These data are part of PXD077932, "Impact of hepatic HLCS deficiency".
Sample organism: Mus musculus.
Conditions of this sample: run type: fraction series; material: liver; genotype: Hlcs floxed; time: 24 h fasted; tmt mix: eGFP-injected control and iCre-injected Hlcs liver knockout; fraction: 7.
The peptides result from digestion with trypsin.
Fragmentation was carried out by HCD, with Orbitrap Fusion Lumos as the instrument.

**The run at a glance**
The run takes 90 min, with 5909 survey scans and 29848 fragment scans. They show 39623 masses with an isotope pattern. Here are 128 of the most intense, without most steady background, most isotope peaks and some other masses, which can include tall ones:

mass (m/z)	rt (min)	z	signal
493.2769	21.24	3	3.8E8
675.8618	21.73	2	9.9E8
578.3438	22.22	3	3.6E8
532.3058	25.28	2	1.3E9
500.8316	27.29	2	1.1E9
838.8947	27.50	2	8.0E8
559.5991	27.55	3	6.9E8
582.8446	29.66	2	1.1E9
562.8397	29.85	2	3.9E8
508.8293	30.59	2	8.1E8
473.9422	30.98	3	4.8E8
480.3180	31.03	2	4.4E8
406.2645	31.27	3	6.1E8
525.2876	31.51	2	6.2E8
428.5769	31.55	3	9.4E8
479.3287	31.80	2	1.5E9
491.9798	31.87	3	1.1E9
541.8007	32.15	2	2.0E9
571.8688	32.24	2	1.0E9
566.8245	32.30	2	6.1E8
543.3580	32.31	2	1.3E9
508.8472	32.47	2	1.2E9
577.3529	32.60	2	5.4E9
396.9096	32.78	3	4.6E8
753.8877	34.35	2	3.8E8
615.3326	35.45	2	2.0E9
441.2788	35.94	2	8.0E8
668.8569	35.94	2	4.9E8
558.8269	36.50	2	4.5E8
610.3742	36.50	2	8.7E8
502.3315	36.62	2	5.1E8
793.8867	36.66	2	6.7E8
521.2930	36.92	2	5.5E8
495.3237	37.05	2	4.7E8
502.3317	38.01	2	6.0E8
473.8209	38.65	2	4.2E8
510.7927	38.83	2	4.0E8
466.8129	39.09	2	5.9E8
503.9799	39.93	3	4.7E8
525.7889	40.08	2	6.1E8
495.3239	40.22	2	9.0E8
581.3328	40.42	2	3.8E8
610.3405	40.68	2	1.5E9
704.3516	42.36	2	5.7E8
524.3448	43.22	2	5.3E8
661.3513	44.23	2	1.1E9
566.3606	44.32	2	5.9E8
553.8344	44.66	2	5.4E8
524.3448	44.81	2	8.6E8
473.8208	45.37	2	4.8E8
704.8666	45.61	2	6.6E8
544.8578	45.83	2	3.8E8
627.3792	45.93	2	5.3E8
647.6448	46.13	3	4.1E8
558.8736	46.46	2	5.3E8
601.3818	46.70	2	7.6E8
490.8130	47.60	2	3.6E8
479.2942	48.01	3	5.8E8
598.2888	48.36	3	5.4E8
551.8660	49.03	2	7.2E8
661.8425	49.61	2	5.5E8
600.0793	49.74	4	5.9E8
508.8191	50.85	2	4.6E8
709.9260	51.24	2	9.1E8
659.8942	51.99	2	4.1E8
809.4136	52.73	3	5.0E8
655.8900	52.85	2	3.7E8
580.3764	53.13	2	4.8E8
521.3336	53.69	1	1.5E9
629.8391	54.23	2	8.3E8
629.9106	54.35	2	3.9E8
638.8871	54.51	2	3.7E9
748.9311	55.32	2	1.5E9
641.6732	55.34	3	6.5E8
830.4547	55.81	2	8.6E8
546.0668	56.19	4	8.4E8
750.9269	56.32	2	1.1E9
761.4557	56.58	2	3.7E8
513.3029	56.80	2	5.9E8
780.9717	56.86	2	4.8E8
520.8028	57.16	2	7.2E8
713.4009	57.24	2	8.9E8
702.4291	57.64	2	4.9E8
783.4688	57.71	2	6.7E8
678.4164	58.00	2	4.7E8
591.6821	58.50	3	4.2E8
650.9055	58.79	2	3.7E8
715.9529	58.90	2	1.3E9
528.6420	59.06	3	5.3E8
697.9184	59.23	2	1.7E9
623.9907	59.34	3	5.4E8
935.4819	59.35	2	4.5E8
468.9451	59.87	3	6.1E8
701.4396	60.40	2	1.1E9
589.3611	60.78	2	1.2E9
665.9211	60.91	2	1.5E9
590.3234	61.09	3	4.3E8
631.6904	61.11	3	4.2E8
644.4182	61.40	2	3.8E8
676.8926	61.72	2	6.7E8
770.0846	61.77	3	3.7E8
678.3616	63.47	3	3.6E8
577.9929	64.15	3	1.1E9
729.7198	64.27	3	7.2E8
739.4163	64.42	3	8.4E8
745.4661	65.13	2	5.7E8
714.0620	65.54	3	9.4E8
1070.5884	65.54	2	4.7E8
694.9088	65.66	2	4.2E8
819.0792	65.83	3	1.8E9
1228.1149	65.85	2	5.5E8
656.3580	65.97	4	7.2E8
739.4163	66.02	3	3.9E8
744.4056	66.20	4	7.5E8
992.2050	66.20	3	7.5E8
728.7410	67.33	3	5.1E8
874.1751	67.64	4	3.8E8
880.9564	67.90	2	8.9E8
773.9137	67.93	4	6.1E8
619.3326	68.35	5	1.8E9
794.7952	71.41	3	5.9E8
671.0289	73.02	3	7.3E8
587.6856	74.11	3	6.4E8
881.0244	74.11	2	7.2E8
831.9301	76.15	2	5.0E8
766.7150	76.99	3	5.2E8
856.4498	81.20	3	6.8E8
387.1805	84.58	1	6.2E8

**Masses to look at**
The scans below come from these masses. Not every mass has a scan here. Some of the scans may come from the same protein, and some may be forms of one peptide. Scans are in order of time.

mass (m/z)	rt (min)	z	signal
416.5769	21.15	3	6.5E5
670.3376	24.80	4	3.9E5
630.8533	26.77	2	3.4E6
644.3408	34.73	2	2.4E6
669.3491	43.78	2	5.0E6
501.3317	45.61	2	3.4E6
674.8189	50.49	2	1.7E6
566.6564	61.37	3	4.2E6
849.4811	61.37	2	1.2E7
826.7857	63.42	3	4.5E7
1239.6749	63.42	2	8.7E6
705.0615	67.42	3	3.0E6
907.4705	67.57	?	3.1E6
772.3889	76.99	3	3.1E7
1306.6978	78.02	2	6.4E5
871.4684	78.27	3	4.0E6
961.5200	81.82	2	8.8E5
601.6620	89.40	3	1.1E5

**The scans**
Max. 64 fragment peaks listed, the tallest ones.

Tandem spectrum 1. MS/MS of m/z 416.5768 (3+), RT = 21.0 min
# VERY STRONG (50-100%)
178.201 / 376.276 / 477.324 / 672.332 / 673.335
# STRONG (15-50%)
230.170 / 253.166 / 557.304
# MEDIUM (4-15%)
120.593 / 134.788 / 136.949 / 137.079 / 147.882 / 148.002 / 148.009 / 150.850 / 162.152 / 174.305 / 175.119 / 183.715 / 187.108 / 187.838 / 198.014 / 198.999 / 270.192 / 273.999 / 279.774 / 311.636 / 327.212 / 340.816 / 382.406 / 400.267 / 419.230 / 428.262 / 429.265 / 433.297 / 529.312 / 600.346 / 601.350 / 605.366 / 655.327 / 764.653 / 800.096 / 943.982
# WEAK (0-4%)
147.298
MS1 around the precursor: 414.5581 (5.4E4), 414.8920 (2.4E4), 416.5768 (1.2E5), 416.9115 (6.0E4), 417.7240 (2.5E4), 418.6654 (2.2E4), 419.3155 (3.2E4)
Potential peptides:
1) LRGTEDVTK[TMT6plex] | 0.99
Protein: Solute carrier family 2, facilitated glucose transporter member 2 (Slc2a2, P14246)
Fragment assignments: 230.170 (whole tag) | 253.166 (b(2)-NH3) | 270.192 (b(2)) | 327.212 (b(3)) | 376.276 (y(1)) | 400.267 (a(4)) | 428.262 (b(4)) | 477.324 (y(2)) | 529.312 (a(5)) | 557.304 (b(5)) | 672.332 (b(6))

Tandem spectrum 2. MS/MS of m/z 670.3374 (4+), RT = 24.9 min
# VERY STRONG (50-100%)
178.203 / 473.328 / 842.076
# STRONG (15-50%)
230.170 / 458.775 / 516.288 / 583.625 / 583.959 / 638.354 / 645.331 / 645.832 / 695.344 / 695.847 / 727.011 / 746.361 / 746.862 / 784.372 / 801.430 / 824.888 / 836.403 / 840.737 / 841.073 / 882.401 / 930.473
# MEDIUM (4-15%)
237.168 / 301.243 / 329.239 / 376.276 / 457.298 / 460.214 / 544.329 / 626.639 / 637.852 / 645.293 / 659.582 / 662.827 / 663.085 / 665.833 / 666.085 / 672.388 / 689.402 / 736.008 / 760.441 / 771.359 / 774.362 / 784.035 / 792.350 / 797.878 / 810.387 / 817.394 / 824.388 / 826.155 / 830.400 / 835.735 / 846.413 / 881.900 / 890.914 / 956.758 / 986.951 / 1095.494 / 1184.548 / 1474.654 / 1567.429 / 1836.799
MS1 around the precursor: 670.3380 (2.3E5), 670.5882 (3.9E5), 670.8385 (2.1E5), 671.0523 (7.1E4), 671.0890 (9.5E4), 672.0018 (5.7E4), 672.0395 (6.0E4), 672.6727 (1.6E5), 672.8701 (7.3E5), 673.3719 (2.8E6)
Potential peptides:
1) [TMT6plex]-VQSQEETRSDEEDRASEPK[TMT6plex] | 0.99
Protein: Zinc finger CCCH domain-containing protein 18 (Zc3h18, Q0P678)
Fragment assignments: 230.170 (whole tag) | 237.168 (y(2)++) | 301.243 (a(1)) | 329.239 (b(1)) | 376.276 (y(1)) | 457.298 (b(2)) | 458.775 (y(6)++) | 460.214 (TRSD internal) | 473.328 (y(2)) | 516.288 (y(7)++) | 544.329 (b(3)) | 583.625 (y(13)+++) | 583.959 (y(13)+++ isotope) | 626.639 (y(14)+++) | 645.331 (y(9)++) | 645.832 (y(9)++ isotope) | 665.833 (precursor-H2O++++) | 666.085 (precursor-NH3++++) | 672.388 (b(4)) | 689.402 (y(4)) | 695.344 (b(10)++) | 695.847 (b(10)++ isotope) | 736.008 (b(17)+++) | 746.361 (y(11)++) | 746.862 (y(11)++ isotope) | 760.441 (y(5)) | 784.035 (y(18)+++) | 784.372 (y(18)+++ isotope) | 801.430 (b(5)) | 824.388 (b(12)++) | 824.888 (b(12)++ isotope) | 881.900 (b(13)++) | 930.473 (b(6)) | 986.951 (b(15)-NH3++)

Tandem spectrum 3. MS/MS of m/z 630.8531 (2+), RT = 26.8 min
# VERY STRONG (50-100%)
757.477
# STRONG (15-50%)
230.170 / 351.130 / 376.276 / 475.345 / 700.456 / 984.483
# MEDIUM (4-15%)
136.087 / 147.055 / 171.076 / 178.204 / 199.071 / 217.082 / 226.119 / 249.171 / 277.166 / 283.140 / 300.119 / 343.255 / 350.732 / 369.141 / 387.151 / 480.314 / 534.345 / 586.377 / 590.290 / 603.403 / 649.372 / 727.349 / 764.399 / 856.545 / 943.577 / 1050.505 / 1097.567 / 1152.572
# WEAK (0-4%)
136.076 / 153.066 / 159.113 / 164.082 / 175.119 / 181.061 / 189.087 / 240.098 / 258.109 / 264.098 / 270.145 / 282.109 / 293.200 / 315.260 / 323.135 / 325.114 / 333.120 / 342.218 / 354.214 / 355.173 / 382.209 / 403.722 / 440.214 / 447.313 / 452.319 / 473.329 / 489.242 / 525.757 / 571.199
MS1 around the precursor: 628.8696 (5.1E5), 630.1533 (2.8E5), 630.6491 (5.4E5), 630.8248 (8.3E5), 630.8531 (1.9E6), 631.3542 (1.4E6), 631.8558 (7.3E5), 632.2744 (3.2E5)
Potential peptides:
1) ESTSVGPQVK[TMT6plex] | 0.99
Protein: Zinc finger CCCH domain-containing protein 18 (Zc3h18, Q0P678)
Fragment assignments: 189.087 (a(2)) | 199.071 (b(2)-H2O) | 217.082 (b(2)) | 226.119 (PQ internal) | 230.170 (whole tag) | 283.140 (GPQ internal) | 300.119 (b(3)-H2O) | 376.276 (y(1)) | 382.209 (VGPQ internal) | 387.151 (b(4)-H2O) | 475.345 (y(2)) | 586.377 (y(3)-NH3) | 603.403 (y(3)) | 700.456 (y(4)) | 757.477 (y(5)) | 856.545 (y(6)) | 943.577 (y(7))

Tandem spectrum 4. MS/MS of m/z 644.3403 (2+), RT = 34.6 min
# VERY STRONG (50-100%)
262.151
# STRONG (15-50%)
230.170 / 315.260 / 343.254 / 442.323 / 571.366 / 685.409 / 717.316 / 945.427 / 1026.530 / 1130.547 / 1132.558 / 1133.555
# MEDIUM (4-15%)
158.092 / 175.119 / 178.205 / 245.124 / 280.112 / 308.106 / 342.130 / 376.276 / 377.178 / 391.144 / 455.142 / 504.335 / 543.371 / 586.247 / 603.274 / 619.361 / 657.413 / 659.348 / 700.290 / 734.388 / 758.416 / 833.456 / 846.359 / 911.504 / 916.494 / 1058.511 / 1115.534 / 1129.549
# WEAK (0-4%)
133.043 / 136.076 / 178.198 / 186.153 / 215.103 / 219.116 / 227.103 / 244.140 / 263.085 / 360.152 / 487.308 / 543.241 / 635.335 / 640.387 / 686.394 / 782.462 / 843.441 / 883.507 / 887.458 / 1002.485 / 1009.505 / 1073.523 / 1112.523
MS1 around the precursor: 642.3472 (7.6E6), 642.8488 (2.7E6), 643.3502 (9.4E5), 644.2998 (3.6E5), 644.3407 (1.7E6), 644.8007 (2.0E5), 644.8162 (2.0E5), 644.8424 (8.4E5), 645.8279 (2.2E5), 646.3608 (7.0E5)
Potential peptides:
1) [TMT6plex]-IVENPEDSR | 0.99
Protein: Small ribosomal subunit protein uS15m (Mrps15, Q9DC71)
Fragment assignments: 158.092 (y(1)-NH3) | 175.119 (y(1)) | 227.103 (PE internal) | 230.170 (whole tag) | 244.140 (y(2)-H2O) | 245.124 (y(2)-NH3) | 262.151 (y(2)) | 315.260 (a(1)) | 342.130 (PED internal) | 343.254 (b(1)) | 360.152 (y(3)-NH3) | 377.178 (y(3)) | 442.323 (b(2)) | 543.371 (a(3)) | 571.366 (b(3)) | 586.247 (y(5)-NH3) | 603.274 (y(5)) | 635.335 (precursor-H2O++) | 657.413 (a(4)) | 685.409 (b(4)) | 700.290 (y(6)-NH3) | 717.316 (y(6)) | 782.462 (b(5)) | 846.359 (y(7)) | 883.507 (a(6)) | 911.504 (b(6)) | 945.427 (y(8)) | 1009.505 (b(7)-NH3) | 1026.530 (b(7))

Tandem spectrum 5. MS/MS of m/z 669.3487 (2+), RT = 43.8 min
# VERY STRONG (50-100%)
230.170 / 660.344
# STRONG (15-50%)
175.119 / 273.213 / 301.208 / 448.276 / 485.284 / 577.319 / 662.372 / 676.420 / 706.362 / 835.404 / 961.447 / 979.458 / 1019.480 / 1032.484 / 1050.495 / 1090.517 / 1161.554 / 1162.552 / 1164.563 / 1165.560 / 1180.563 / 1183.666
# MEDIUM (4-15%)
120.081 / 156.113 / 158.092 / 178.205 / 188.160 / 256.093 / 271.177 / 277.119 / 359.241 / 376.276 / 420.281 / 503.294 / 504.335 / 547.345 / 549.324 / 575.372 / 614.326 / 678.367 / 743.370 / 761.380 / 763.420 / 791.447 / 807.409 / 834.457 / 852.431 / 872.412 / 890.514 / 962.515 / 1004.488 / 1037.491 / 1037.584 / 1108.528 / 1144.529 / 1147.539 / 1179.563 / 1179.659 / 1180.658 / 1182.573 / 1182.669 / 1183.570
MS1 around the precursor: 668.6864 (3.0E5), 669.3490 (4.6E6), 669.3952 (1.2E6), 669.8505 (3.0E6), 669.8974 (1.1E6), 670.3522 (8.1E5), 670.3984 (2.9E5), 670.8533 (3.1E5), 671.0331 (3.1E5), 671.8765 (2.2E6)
Potential peptides:
1) [TMT6plex]-FEAEENTLR | 0.45
2) [TMT6plex]-FEEAENTLR | 0.30
Fragment assignments for the first candidate: 120.081 (immonium F) | 158.092 (y(1)-NH3) | 175.119 (y(1)) | 230.170 (whole tag) | 271.177 (y(2)-NH3) | 485.284 (y(4)-H2O) | 503.294 (y(4)) | 549.324 (a(3)) | 577.319 (b(3)) | 614.326 (y(5)-H2O) | 660.344 (precursor-H2O++) | 678.367 (a(4)) | 706.362 (b(4)) | 743.370 (y(6)-H2O) | 761.380 (y(6)) | 807.409 (a(5)) | 835.404 (b(5)) | 1032.484 (b(7)-H2O) | 1050.495 (b(7))

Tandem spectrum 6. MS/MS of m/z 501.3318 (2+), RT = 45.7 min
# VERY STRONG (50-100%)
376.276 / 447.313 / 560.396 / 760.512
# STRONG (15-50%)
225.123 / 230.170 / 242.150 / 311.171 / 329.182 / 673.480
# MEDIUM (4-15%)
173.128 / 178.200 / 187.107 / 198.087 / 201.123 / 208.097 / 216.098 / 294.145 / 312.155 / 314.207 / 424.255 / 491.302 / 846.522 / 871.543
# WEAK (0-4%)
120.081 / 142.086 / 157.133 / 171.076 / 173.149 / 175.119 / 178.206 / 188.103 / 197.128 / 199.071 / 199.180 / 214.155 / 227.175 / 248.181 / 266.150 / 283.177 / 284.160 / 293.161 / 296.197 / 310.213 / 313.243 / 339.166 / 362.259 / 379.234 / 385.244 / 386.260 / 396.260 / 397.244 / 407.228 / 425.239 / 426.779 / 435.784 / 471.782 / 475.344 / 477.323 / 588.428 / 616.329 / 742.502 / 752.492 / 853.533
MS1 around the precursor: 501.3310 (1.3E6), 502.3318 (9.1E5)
Potential peptides:
1) SLQLAIK[TMT6plex] | 0.70
2) SLQLIAK[TMT6plex] | 0.10
Protein: Dynein, axonemal, heavy chain 14 (Dnah14, A0A571BGC3), if the peptide is right
Fragment assignments for the first candidate: 173.128 (a(2)) | 201.123 (b(2)) | 230.170 (whole tag) | 311.171 (b(3)-H2O) | 312.155 (b(3)-NH3) | 329.182 (b(3)) | 376.276 (y(1)) | 424.255 (b(4)-H2O) | 425.239 (b(4)-NH3) | 560.396 (y(3)) | 673.480 (y(4))

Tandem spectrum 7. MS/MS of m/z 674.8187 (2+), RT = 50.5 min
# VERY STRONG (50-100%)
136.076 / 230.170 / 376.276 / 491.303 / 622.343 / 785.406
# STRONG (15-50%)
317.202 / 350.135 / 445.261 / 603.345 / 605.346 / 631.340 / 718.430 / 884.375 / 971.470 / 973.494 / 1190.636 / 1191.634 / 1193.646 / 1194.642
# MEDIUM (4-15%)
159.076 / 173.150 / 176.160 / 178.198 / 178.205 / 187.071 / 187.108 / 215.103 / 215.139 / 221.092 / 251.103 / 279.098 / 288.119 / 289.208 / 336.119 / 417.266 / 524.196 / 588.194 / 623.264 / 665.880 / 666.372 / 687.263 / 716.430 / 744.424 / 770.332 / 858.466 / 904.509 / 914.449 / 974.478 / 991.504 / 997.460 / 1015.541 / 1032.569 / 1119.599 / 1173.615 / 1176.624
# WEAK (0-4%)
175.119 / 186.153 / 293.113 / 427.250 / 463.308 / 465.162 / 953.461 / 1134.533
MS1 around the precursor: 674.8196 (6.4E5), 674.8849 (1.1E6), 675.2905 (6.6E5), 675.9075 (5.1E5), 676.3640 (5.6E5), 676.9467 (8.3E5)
Potential peptides:
1) VDYGEYMDK[TMT6plex] | 0.99
Protein: Single-stranded DNA-binding protein (Ssbp1, Q8R2K3)
Fragment assignments: 136.076 (immonium Y) | 187.108 (a(2)) | 215.103 (b(2)) | 230.170 (whole tag) | 336.119 (DYG internal) | 350.135 (YGE internal) | 376.276 (y(1)) | 465.162 (DYGE internal) | 491.303 (y(2)) | 622.343 (y(3)) | 785.406 (y(4)) | 914.449 (y(5)) | 953.461 (y(6)-H2O) | 971.470 (y(6)) | 1134.533 (y(7))

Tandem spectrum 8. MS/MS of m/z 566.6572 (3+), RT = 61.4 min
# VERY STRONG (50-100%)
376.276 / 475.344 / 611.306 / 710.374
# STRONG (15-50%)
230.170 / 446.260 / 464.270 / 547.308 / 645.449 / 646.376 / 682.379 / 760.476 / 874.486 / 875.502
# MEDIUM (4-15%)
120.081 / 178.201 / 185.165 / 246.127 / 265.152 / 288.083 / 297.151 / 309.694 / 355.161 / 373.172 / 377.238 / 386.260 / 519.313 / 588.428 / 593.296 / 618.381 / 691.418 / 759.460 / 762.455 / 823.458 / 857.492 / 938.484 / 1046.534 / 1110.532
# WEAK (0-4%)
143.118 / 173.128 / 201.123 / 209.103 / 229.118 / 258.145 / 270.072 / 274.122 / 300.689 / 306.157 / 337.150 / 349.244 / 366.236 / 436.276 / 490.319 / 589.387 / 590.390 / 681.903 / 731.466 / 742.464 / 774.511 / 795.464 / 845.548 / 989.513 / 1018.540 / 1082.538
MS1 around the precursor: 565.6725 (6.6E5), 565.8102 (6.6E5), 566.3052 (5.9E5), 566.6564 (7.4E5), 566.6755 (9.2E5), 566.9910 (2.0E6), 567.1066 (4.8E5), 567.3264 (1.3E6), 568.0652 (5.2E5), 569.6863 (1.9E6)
Potential peptides:
1) [TMT6plex]-FSM[Oxidation]VIDN[Deamidated]GIVK[TMT6plex] | 0.99
Protein: Peroxiredoxin-5, mitochondrial (Prdx5, P99029)
Fragment assignments: 120.081 (immonium F) | 201.123 (ID-CO internal) | 229.118 (ID internal) | 230.170 (whole tag) | 288.083 (DN[Deamidated]G internal) | 349.244 (a(1)) | 376.276 (y(1)) | 377.238 (b(1)) | 436.276 (a(2)) | 446.260 (b(2)-H2O) | 464.270 (b(2)) | 475.344 (y(2)) | 547.308 (b(3)-CH4SO) | 588.428 (y(3)) | 593.296 (b(3)-H2O) | 611.306 (b(3)) | 645.449 (y(4)) | 646.376 (b(4)-CH4SO) | 682.379 (a(4)) | 710.374 (b(4)) | 759.460 (b(5)-CH4SO) | 760.476 (y(5)) | 795.464 (a(5)) | 823.458 (b(5)) | 857.492 (y(6)-H2O) | 874.486 (b(6)-CH4SO) | 875.502 (y(6)) | 938.484 (b(6)) | 989.513 (b(7)-CH4SO) | 1046.534 (b(8)-CH4SO) | 1082.538 (a(8)) | 1110.532 (b(8))

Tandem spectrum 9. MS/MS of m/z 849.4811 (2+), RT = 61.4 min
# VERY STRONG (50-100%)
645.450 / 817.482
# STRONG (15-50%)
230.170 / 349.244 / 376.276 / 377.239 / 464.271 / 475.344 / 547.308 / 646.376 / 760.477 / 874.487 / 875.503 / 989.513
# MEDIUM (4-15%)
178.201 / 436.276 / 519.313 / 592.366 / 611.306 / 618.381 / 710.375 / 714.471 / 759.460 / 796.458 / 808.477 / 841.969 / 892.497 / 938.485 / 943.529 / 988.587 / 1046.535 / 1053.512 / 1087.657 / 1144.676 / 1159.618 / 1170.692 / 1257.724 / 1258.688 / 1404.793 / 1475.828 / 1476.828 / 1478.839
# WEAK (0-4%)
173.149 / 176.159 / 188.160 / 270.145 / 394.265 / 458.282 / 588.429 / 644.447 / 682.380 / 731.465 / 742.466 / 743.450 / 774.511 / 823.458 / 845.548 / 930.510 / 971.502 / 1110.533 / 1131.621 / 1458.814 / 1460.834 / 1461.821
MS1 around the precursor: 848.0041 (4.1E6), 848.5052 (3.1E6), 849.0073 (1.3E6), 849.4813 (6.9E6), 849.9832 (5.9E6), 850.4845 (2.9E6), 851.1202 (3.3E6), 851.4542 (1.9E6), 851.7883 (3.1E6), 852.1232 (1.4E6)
Same neutral mass as scan 8, at another charge and at about the same time. The peaks in common include that scan's b(6), b(8), y(1), y(2), y(3), y(4), y(5) and y(6).
Potential peptides:
1) [TMT6plex]-FSM[Oxidation]VIDN[Deamidated]GIVK[TMT6plex] | 0.99
Protein: Peroxiredoxin-5, mitochondrial (Prdx5, P99029)
Fragment assignments: 230.170 (whole tag) | 349.244 (a(1)) | 376.276 (y(1)) | 377.239 (b(1)) | 436.276 (a(2)) | 464.271 (b(2)) | 475.344 (y(2)) | 547.308 (b(3)-CH4SO) | 588.429 (y(3)) | 611.306 (b(3)) | 645.450 (y(4)) | 646.376 (b(4)-CH4SO) | 682.380 (a(4)) | 710.375 (b(4)) | 743.450 (y(5)-NH3) | 759.460 (b(5)-CH4SO) | 760.477 (y(5)) | 817.482 (precursor-CH4SO++) | 823.458 (b(5)) | 874.487 (b(6)-CH4SO) | 875.503 (y(6)) | 938.485 (b(6)) | 988.587 (y(7)) | 989.513 (b(7)-CH4SO) | 1046.535 (b(8)-CH4SO) | 1053.512 (b(7)) | 1087.657 (y(8)) | 1110.533 (b(8)) | 1159.618 (b(9)-CH4SO) | 1170.692 (y(9)-CH4SO) | 1257.724 (y(10)-CH4SO) | 1258.688 (b(10)-CH4SO)

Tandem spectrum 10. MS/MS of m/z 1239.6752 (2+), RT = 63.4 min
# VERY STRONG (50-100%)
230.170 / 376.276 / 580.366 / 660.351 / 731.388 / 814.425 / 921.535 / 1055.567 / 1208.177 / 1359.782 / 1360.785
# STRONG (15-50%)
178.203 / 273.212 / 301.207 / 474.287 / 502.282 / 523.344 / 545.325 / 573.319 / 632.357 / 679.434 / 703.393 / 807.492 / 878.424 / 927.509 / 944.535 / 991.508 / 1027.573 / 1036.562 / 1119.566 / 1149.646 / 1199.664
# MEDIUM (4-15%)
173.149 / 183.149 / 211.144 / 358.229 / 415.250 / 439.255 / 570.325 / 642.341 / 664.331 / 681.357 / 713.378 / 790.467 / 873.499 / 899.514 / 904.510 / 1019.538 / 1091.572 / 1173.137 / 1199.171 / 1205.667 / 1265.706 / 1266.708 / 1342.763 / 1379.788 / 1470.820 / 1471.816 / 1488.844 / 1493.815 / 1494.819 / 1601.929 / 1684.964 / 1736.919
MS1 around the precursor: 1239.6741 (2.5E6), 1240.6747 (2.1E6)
Potential peptides:
1) [TMT6plex]-AGGSASAM[Oxidation]LQPLLDNQVGFK[TMT6plex] | 0.99
Protein: Proteasome subunit beta type-1 (Psmb1, O09061)
Fragment assignments: 183.149 (PL-CO internal) | 211.144 (PL internal) | 230.170 (whole tag) | 273.212 (a(1)) | 301.207 (b(1)) | 358.229 (b(2)) | 376.276 (y(1)) | 415.250 (b(3)) | 439.255 (PLLD internal) | 474.287 (a(4)) | 502.282 (b(4)) | 523.344 (y(2)) | 545.325 (a(5)) | 573.319 (b(5)) | 580.366 (y(3)) | 632.357 (a(6)) | 642.341 (b(6)-H2O) | 660.351 (b(6)) | 679.434 (y(4)) | 681.357 (PLLDNQ internal) | 703.393 (a(7)) | 713.378 (b(7)-H2O) | 731.388 (b(7)) | 790.467 (y(5)-NH3) | 807.492 (y(5)) | 814.425 (b(8)-CH4SO) | 878.424 (b(8)) | 904.510 (y(6)-NH3) | 921.535 (y(6)) | 927.509 (b(9)-CH4SO) | 991.508 (b(9)) | 1019.538 (y(7)-NH3) | 1036.562 (y(7)) | 1055.567 (b(10)-CH4SO) | 1091.572 (a(10)) | 1119.566 (b(10)) | 1149.646 (y(8)) | 1265.706 (b(12)-CH4SO) | 1266.708 (b(12)-CH4SO isotope) | 1342.763 (y(10)-NH3) | 1359.782 (y(10)) | 1360.785 (y(10) isotope) | 1470.820 (y(11)-NH3) | 1471.816 (y(11)-NH3 isotope) | 1493.815 (b(14)-CH4SO) | 1494.819 (b(14)-CH4SO isotope)

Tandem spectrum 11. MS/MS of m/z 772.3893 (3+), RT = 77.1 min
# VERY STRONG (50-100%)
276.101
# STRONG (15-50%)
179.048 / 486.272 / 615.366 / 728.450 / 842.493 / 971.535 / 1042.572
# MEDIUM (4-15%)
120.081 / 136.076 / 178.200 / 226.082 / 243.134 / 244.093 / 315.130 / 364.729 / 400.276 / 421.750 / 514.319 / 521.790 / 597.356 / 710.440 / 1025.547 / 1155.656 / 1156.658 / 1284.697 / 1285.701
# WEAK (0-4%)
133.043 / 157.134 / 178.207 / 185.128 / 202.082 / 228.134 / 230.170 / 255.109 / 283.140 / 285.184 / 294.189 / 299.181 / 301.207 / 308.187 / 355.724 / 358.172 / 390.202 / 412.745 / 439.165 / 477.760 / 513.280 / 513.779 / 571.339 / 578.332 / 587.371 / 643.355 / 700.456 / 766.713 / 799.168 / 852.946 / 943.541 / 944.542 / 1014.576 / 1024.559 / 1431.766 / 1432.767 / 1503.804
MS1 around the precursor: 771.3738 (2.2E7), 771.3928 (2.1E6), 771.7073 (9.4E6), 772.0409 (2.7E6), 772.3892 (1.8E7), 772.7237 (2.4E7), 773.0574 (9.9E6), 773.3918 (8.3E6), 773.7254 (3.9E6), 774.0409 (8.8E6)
Potential peptides: not identified

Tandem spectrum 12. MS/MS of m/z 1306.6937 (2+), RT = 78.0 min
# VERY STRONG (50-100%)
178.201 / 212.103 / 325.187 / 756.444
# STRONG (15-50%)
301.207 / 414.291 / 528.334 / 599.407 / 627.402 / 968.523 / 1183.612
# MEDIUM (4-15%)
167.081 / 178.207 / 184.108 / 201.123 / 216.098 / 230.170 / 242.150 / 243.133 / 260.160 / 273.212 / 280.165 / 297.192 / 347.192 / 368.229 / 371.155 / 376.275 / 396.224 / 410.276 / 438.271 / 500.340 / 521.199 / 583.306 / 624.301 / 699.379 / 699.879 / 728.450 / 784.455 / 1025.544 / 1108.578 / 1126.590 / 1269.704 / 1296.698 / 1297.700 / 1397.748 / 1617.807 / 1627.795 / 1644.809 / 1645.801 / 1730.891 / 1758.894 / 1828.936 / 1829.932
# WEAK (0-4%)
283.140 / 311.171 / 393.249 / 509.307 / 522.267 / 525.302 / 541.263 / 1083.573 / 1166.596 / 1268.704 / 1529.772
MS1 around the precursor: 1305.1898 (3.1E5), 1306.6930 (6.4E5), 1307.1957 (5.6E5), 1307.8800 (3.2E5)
Potential peptides:
1) [TMT6plex]-ALNVEPDGTGLTC[Carbamidomethyl]SLAPNILSQL | 0.99
Protein: Peroxiredoxin-5, mitochondrial (Prdx5, P99029)
Fragment assignments: 184.108 (PN-CO internal) | 201.123 (SL internal) | 212.103 (PN internal) | 216.098 (SQ internal) | 230.170 (whole tag) | 242.150 (y(2)-H2O) | 243.133 (y(2)-NH3) | 260.160 (y(2)) | 273.212 (a(1)) | 283.140 (APN internal) | 301.207 (b(1)) | 325.187 (PNI internal) | 347.192 (y(3)) | 371.155 (PDGT internal) | 396.224 (LAPN internal) | 414.291 (b(2)) | 438.271 (PNIL internal) | 500.340 (a(3)) | 525.302 (PNILS internal) | 528.334 (b(3)) | 541.263 (PDGTGL internal) | 599.407 (a(4)) | 627.402 (b(4)) | 728.450 (a(5)) | 756.444 (b(5)) | 784.455 (y(7)) | 968.523 (b(7)) | 1025.544 (b(8)) | 1108.578 (b(9)-H2O) | 1126.590 (b(9)) | 1166.596 (b(10)-NH3) | 1183.612 (b(10)) | 1268.704 (a(11)) | 1269.704 (a(11) isotope) | 1296.698 (b(11)) | 1297.700 (b(11) isotope) | 1397.748 (b(12)) | 1627.795 (b(14)-NH3) | 1644.809 (b(14)) | 1645.801 (b(14) isotope) | 1828.936 (b(16)) | 1829.932 (b(16) isotope)

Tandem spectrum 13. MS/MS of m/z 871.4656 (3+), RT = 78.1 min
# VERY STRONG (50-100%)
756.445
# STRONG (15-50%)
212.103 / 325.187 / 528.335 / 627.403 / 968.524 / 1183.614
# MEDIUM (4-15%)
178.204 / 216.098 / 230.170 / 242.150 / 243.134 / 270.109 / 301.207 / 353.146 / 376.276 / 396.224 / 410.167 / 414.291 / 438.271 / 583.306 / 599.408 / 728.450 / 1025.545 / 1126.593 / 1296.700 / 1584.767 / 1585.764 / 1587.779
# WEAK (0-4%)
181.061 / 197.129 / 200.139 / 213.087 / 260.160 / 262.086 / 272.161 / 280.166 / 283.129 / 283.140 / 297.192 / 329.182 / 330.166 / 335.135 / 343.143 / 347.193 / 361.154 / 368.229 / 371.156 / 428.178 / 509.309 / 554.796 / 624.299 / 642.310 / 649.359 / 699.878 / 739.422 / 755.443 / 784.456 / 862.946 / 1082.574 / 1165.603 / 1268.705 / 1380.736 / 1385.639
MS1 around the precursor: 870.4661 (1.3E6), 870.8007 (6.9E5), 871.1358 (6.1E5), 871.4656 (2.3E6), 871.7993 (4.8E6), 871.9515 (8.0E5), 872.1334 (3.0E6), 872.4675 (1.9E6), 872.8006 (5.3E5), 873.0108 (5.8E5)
Same neutral mass as scan 12, in a different charge state and at about the same time. Shared peaks include that scan's b(7), b(8), b(9), b(10), b(11), y(2), y(3) and y(7).
Potential peptides:
1) [TMT6plex]-ALNVEPDGTGLTC[Carbamidomethyl]SLAPNILSQL | 0.99
Protein: Peroxiredoxin-5, mitochondrial (Prdx5, P99029)
Fragment assignments: 212.103 (PN internal) | 213.087 (PD internal) | 216.098 (SQ internal) | 230.170 (whole tag) | 242.150 (y(2)-H2O) | 243.134 (y(2)-NH3) | 260.160 (y(2)) | 262.086 (TC[Carbamidomethyl] internal) | 270.109 (PDG internal) | 272.161 (TGL internal) | 283.140 (APN internal) | 301.207 (b(1)) | 325.187 (PNI internal) | 329.182 (y(3)-H2O) | 330.166 (y(3)-NH3) | 343.143 (C[Carbamidomethyl]SL-H2O internal) | 347.193 (y(3)) | 361.154 (C[Carbamidomethyl]SL internal) | 371.156 (PDGT internal) | 396.224 (LAPN internal) | 414.291 (b(2)) | 428.178 (PDGTG internal) | 438.271 (PNIL internal) | 528.335 (b(3)) | 599.408 (a(4)) | 627.403 (b(4)) | 728.450 (a(5)) | 739.422 (b(5)-NH3) | 756.445 (b(5)) | 784.456 (y(7)) | 968.524 (b(7)) | 1025.545 (b(8)) | 1126.593 (b(9)) | 1165.603 (b(10)-H2O) | 1183.614 (b(10)) | 1268.705 (a(11)) | 1296.700 (b(11))

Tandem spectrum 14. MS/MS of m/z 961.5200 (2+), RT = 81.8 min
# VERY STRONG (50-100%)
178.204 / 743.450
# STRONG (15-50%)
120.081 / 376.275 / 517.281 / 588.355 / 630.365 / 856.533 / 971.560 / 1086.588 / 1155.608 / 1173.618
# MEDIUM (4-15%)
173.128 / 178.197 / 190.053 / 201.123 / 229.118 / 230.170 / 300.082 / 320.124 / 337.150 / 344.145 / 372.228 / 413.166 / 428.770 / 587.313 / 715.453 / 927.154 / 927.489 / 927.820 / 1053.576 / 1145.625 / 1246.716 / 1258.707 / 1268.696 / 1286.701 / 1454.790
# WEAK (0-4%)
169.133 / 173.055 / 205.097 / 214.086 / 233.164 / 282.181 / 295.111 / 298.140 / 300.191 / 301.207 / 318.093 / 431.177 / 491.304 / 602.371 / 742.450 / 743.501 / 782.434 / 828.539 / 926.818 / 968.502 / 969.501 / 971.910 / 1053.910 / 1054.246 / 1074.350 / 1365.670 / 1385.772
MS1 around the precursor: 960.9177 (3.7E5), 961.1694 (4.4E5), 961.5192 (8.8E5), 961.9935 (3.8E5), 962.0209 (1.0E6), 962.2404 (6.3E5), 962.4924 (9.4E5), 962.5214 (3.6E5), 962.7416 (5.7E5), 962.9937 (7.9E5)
Potential peptides:
1) [TMT6plex]-ATDLLLDDSLVSLFGN | 0.99
Protein: Peroxiredoxin-5, mitochondrial (Prdx5, P99029)
Fragment assignments: 120.081 (immonium F) | 173.055 (y(2)-NH3) | 173.128 (SL-CO internal) | 201.123 (SL internal) | 205.097 (FG internal) | 229.118 (DL internal) | 230.170 (whole tag) | 282.181 (SLV-H2O internal) | 300.082 (DDS-H2O internal) | 300.191 (SLV internal) | 301.207 (b(1)) | 318.093 (DDS internal) | 320.124 (y(3)-NH3) | 337.150 (y(3)) | 344.145 (LDD internal) | 431.177 (LDDS internal) | 517.281 (b(3)) | 602.371 (a(4)) | 630.365 (b(4)) | 715.453 (a(5)) | 743.450 (b(5)) | 828.539 (a(6)) | 856.533 (b(6)) | 971.560 (b(7)) | 1086.588 (b(8)) | 1145.625 (a(9)) | 1155.608 (b(9)-H2O) | 1173.618 (b(9)) | 1258.707 (a(10)) | 1268.696 (b(10)-H2O) | 1286.701 (b(10)) | 1385.772 (b(11)) | 1454.790 (b(12)-H2O)

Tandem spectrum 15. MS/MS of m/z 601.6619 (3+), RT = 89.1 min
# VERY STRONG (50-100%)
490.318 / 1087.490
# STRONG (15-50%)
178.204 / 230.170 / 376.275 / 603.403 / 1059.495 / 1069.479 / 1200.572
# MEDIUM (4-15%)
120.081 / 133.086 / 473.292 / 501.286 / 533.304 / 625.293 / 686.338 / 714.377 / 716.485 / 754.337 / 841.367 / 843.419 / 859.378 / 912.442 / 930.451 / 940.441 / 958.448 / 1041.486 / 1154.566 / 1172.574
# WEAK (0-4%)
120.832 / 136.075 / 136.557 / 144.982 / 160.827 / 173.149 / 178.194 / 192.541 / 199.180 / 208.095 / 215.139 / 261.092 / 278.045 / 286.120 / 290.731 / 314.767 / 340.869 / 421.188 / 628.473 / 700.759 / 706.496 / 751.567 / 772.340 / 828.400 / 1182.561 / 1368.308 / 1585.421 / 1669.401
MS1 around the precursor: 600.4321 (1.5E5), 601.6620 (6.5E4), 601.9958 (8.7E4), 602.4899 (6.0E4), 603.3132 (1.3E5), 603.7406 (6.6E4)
Potential peptides:
1) EDEIRESVEIINK[TMT6plex] | 0.99
Protein: Ornithine aminotransferase, mitochondrial (Oat, P29758)
Fragment assignments: 230.170 (whole tag) | 376.275 (y(1)) | 421.188 (b(7)-H2O++) | 473.292 (y(2)-NH3) | 490.318 (y(2)) | 603.403 (y(3)) | 625.293 (b(5)-H2O) | 716.485 (y(4)) | 754.337 (b(6)-H2O) | 772.340 (b(6)) | 841.367 (b(7)-H2O) | 859.378 (b(7)) | 930.451 (a(8)) | 940.441 (b(8)-H2O) | 958.448 (b(8)) | 1059.495 (a(9)) | 1069.479 (b(9)-H2O) | 1087.490 (b(9)) | 1172.574 (a(10)) | 1182.561 (b(10)-H2O) | 1200.572 (b(10))

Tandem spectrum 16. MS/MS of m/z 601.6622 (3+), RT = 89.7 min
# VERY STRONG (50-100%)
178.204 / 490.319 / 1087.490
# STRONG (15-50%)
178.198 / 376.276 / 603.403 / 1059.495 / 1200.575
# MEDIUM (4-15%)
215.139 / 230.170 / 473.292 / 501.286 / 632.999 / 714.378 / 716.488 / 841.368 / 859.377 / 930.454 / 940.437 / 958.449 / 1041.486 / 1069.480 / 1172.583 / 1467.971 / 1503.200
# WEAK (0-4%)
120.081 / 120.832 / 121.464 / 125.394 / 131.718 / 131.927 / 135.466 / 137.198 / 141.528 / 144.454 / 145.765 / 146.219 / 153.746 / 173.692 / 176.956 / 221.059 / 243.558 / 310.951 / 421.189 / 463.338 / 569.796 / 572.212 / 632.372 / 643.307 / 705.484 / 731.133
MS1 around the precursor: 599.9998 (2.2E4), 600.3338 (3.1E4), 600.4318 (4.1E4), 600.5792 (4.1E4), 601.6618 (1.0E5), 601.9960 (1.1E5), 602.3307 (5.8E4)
Same precursor as scan 15. The peaks in common include scan 15's b(7), b(8), b(9), b(10), y(1), y(2), y(3) and y(4).
Potential peptides:
1) EDEIRESVEIINK[TMT6plex] | 0.99
Protein: Ornithine aminotransferase, mitochondrial (Oat, P29758)
Fragment assignments: 230.170 (whole tag) | 376.276 (y(1)) | 421.189 (b(7)-H2O++) | 473.292 (y(2)-NH3) | 490.319 (y(2)) | 603.403 (y(3)) | 643.307 (b(5)) | 716.488 (y(4)) | 841.368 (b(7)-H2O) | 859.377 (b(7)) | 930.454 (a(8)) | 940.437 (b(8)-H2O) | 958.449 (b(8)) | 1059.495 (a(9)) | 1069.480 (b(9)-H2O) | 1087.490 (b(9)) | 1172.583 (a(10)) | 1200.575 (b(10))

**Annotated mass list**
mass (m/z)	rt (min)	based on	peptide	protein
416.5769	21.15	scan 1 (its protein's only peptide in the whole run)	LRGTEDVTK[TMT6plex]	Slc2a2 (rests on one peptide)
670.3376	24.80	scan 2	[TMT6plex]-VQSQEETRSDEEDRASEPK[TMT6plex]	Zc3h18
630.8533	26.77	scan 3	ESTSVGPQVK[TMT6plex]	Zc3h18
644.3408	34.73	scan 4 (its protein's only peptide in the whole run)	[TMT6plex]-IVENPEDSR	Mrps15 (rests on one peptide)
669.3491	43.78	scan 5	[TMT6plex]-FEAEENTLR (only a guess)	-
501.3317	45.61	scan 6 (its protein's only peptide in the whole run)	SLQLAIK[TMT6plex] (uncertain)	Dnah14, if the peptide is right (rests on one peptide)
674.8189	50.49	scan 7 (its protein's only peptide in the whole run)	VDYGEYMDK[TMT6plex]	Ssbp1 (rests on one peptide)
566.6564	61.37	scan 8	[TMT6plex]-FSM[Oxidation]VIDN[Deamidated]GIVK[TMT6plex]	Prdx5
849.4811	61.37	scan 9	[TMT6plex]-FSM[Oxidation]VIDN[Deamidated]GIVK[TMT6plex]	Prdx5
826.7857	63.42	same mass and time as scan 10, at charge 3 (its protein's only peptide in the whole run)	[TMT6plex]-AGGSASAM[Oxidation]LQPLLDNQVGFK[TMT6plex]	Psmb1 (rests on one peptide)
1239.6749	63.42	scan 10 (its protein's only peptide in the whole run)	[TMT6plex]-AGGSASAM[Oxidation]LQPLLDNQVGFK[TMT6plex]	Psmb1 (rests on one peptide)
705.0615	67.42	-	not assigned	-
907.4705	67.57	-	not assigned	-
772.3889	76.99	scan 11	not assigned	-
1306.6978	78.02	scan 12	[TMT6plex]-ALNVEPDGTGLTC[Carbamidomethyl]SLAPNILSQL	Prdx5
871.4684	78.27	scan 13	[TMT6plex]-ALNVEPDGTGLTC[Carbamidomethyl]SLAPNILSQL	Prdx5
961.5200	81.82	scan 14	[TMT6plex]-ATDLLLDDSLVSLFGN	Prdx5
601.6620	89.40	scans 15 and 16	EDEIRESVEIINK[TMT6plex]	Oat

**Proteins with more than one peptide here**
- Scans 2 and 3: 2 peptides of Zinc finger CCCH domain-containing protein 18 (Zc3h18, Q0P678). These scans cover residues 56-74 and 497-506 of its 948 residues.
- Scans 8, 9, 12, 13 and 14: 3 peptides of Peroxiredoxin-5, mitochondrial (Prdx5, P99029). These scans cover residues 156-171 and 177-210 of its 210 residues.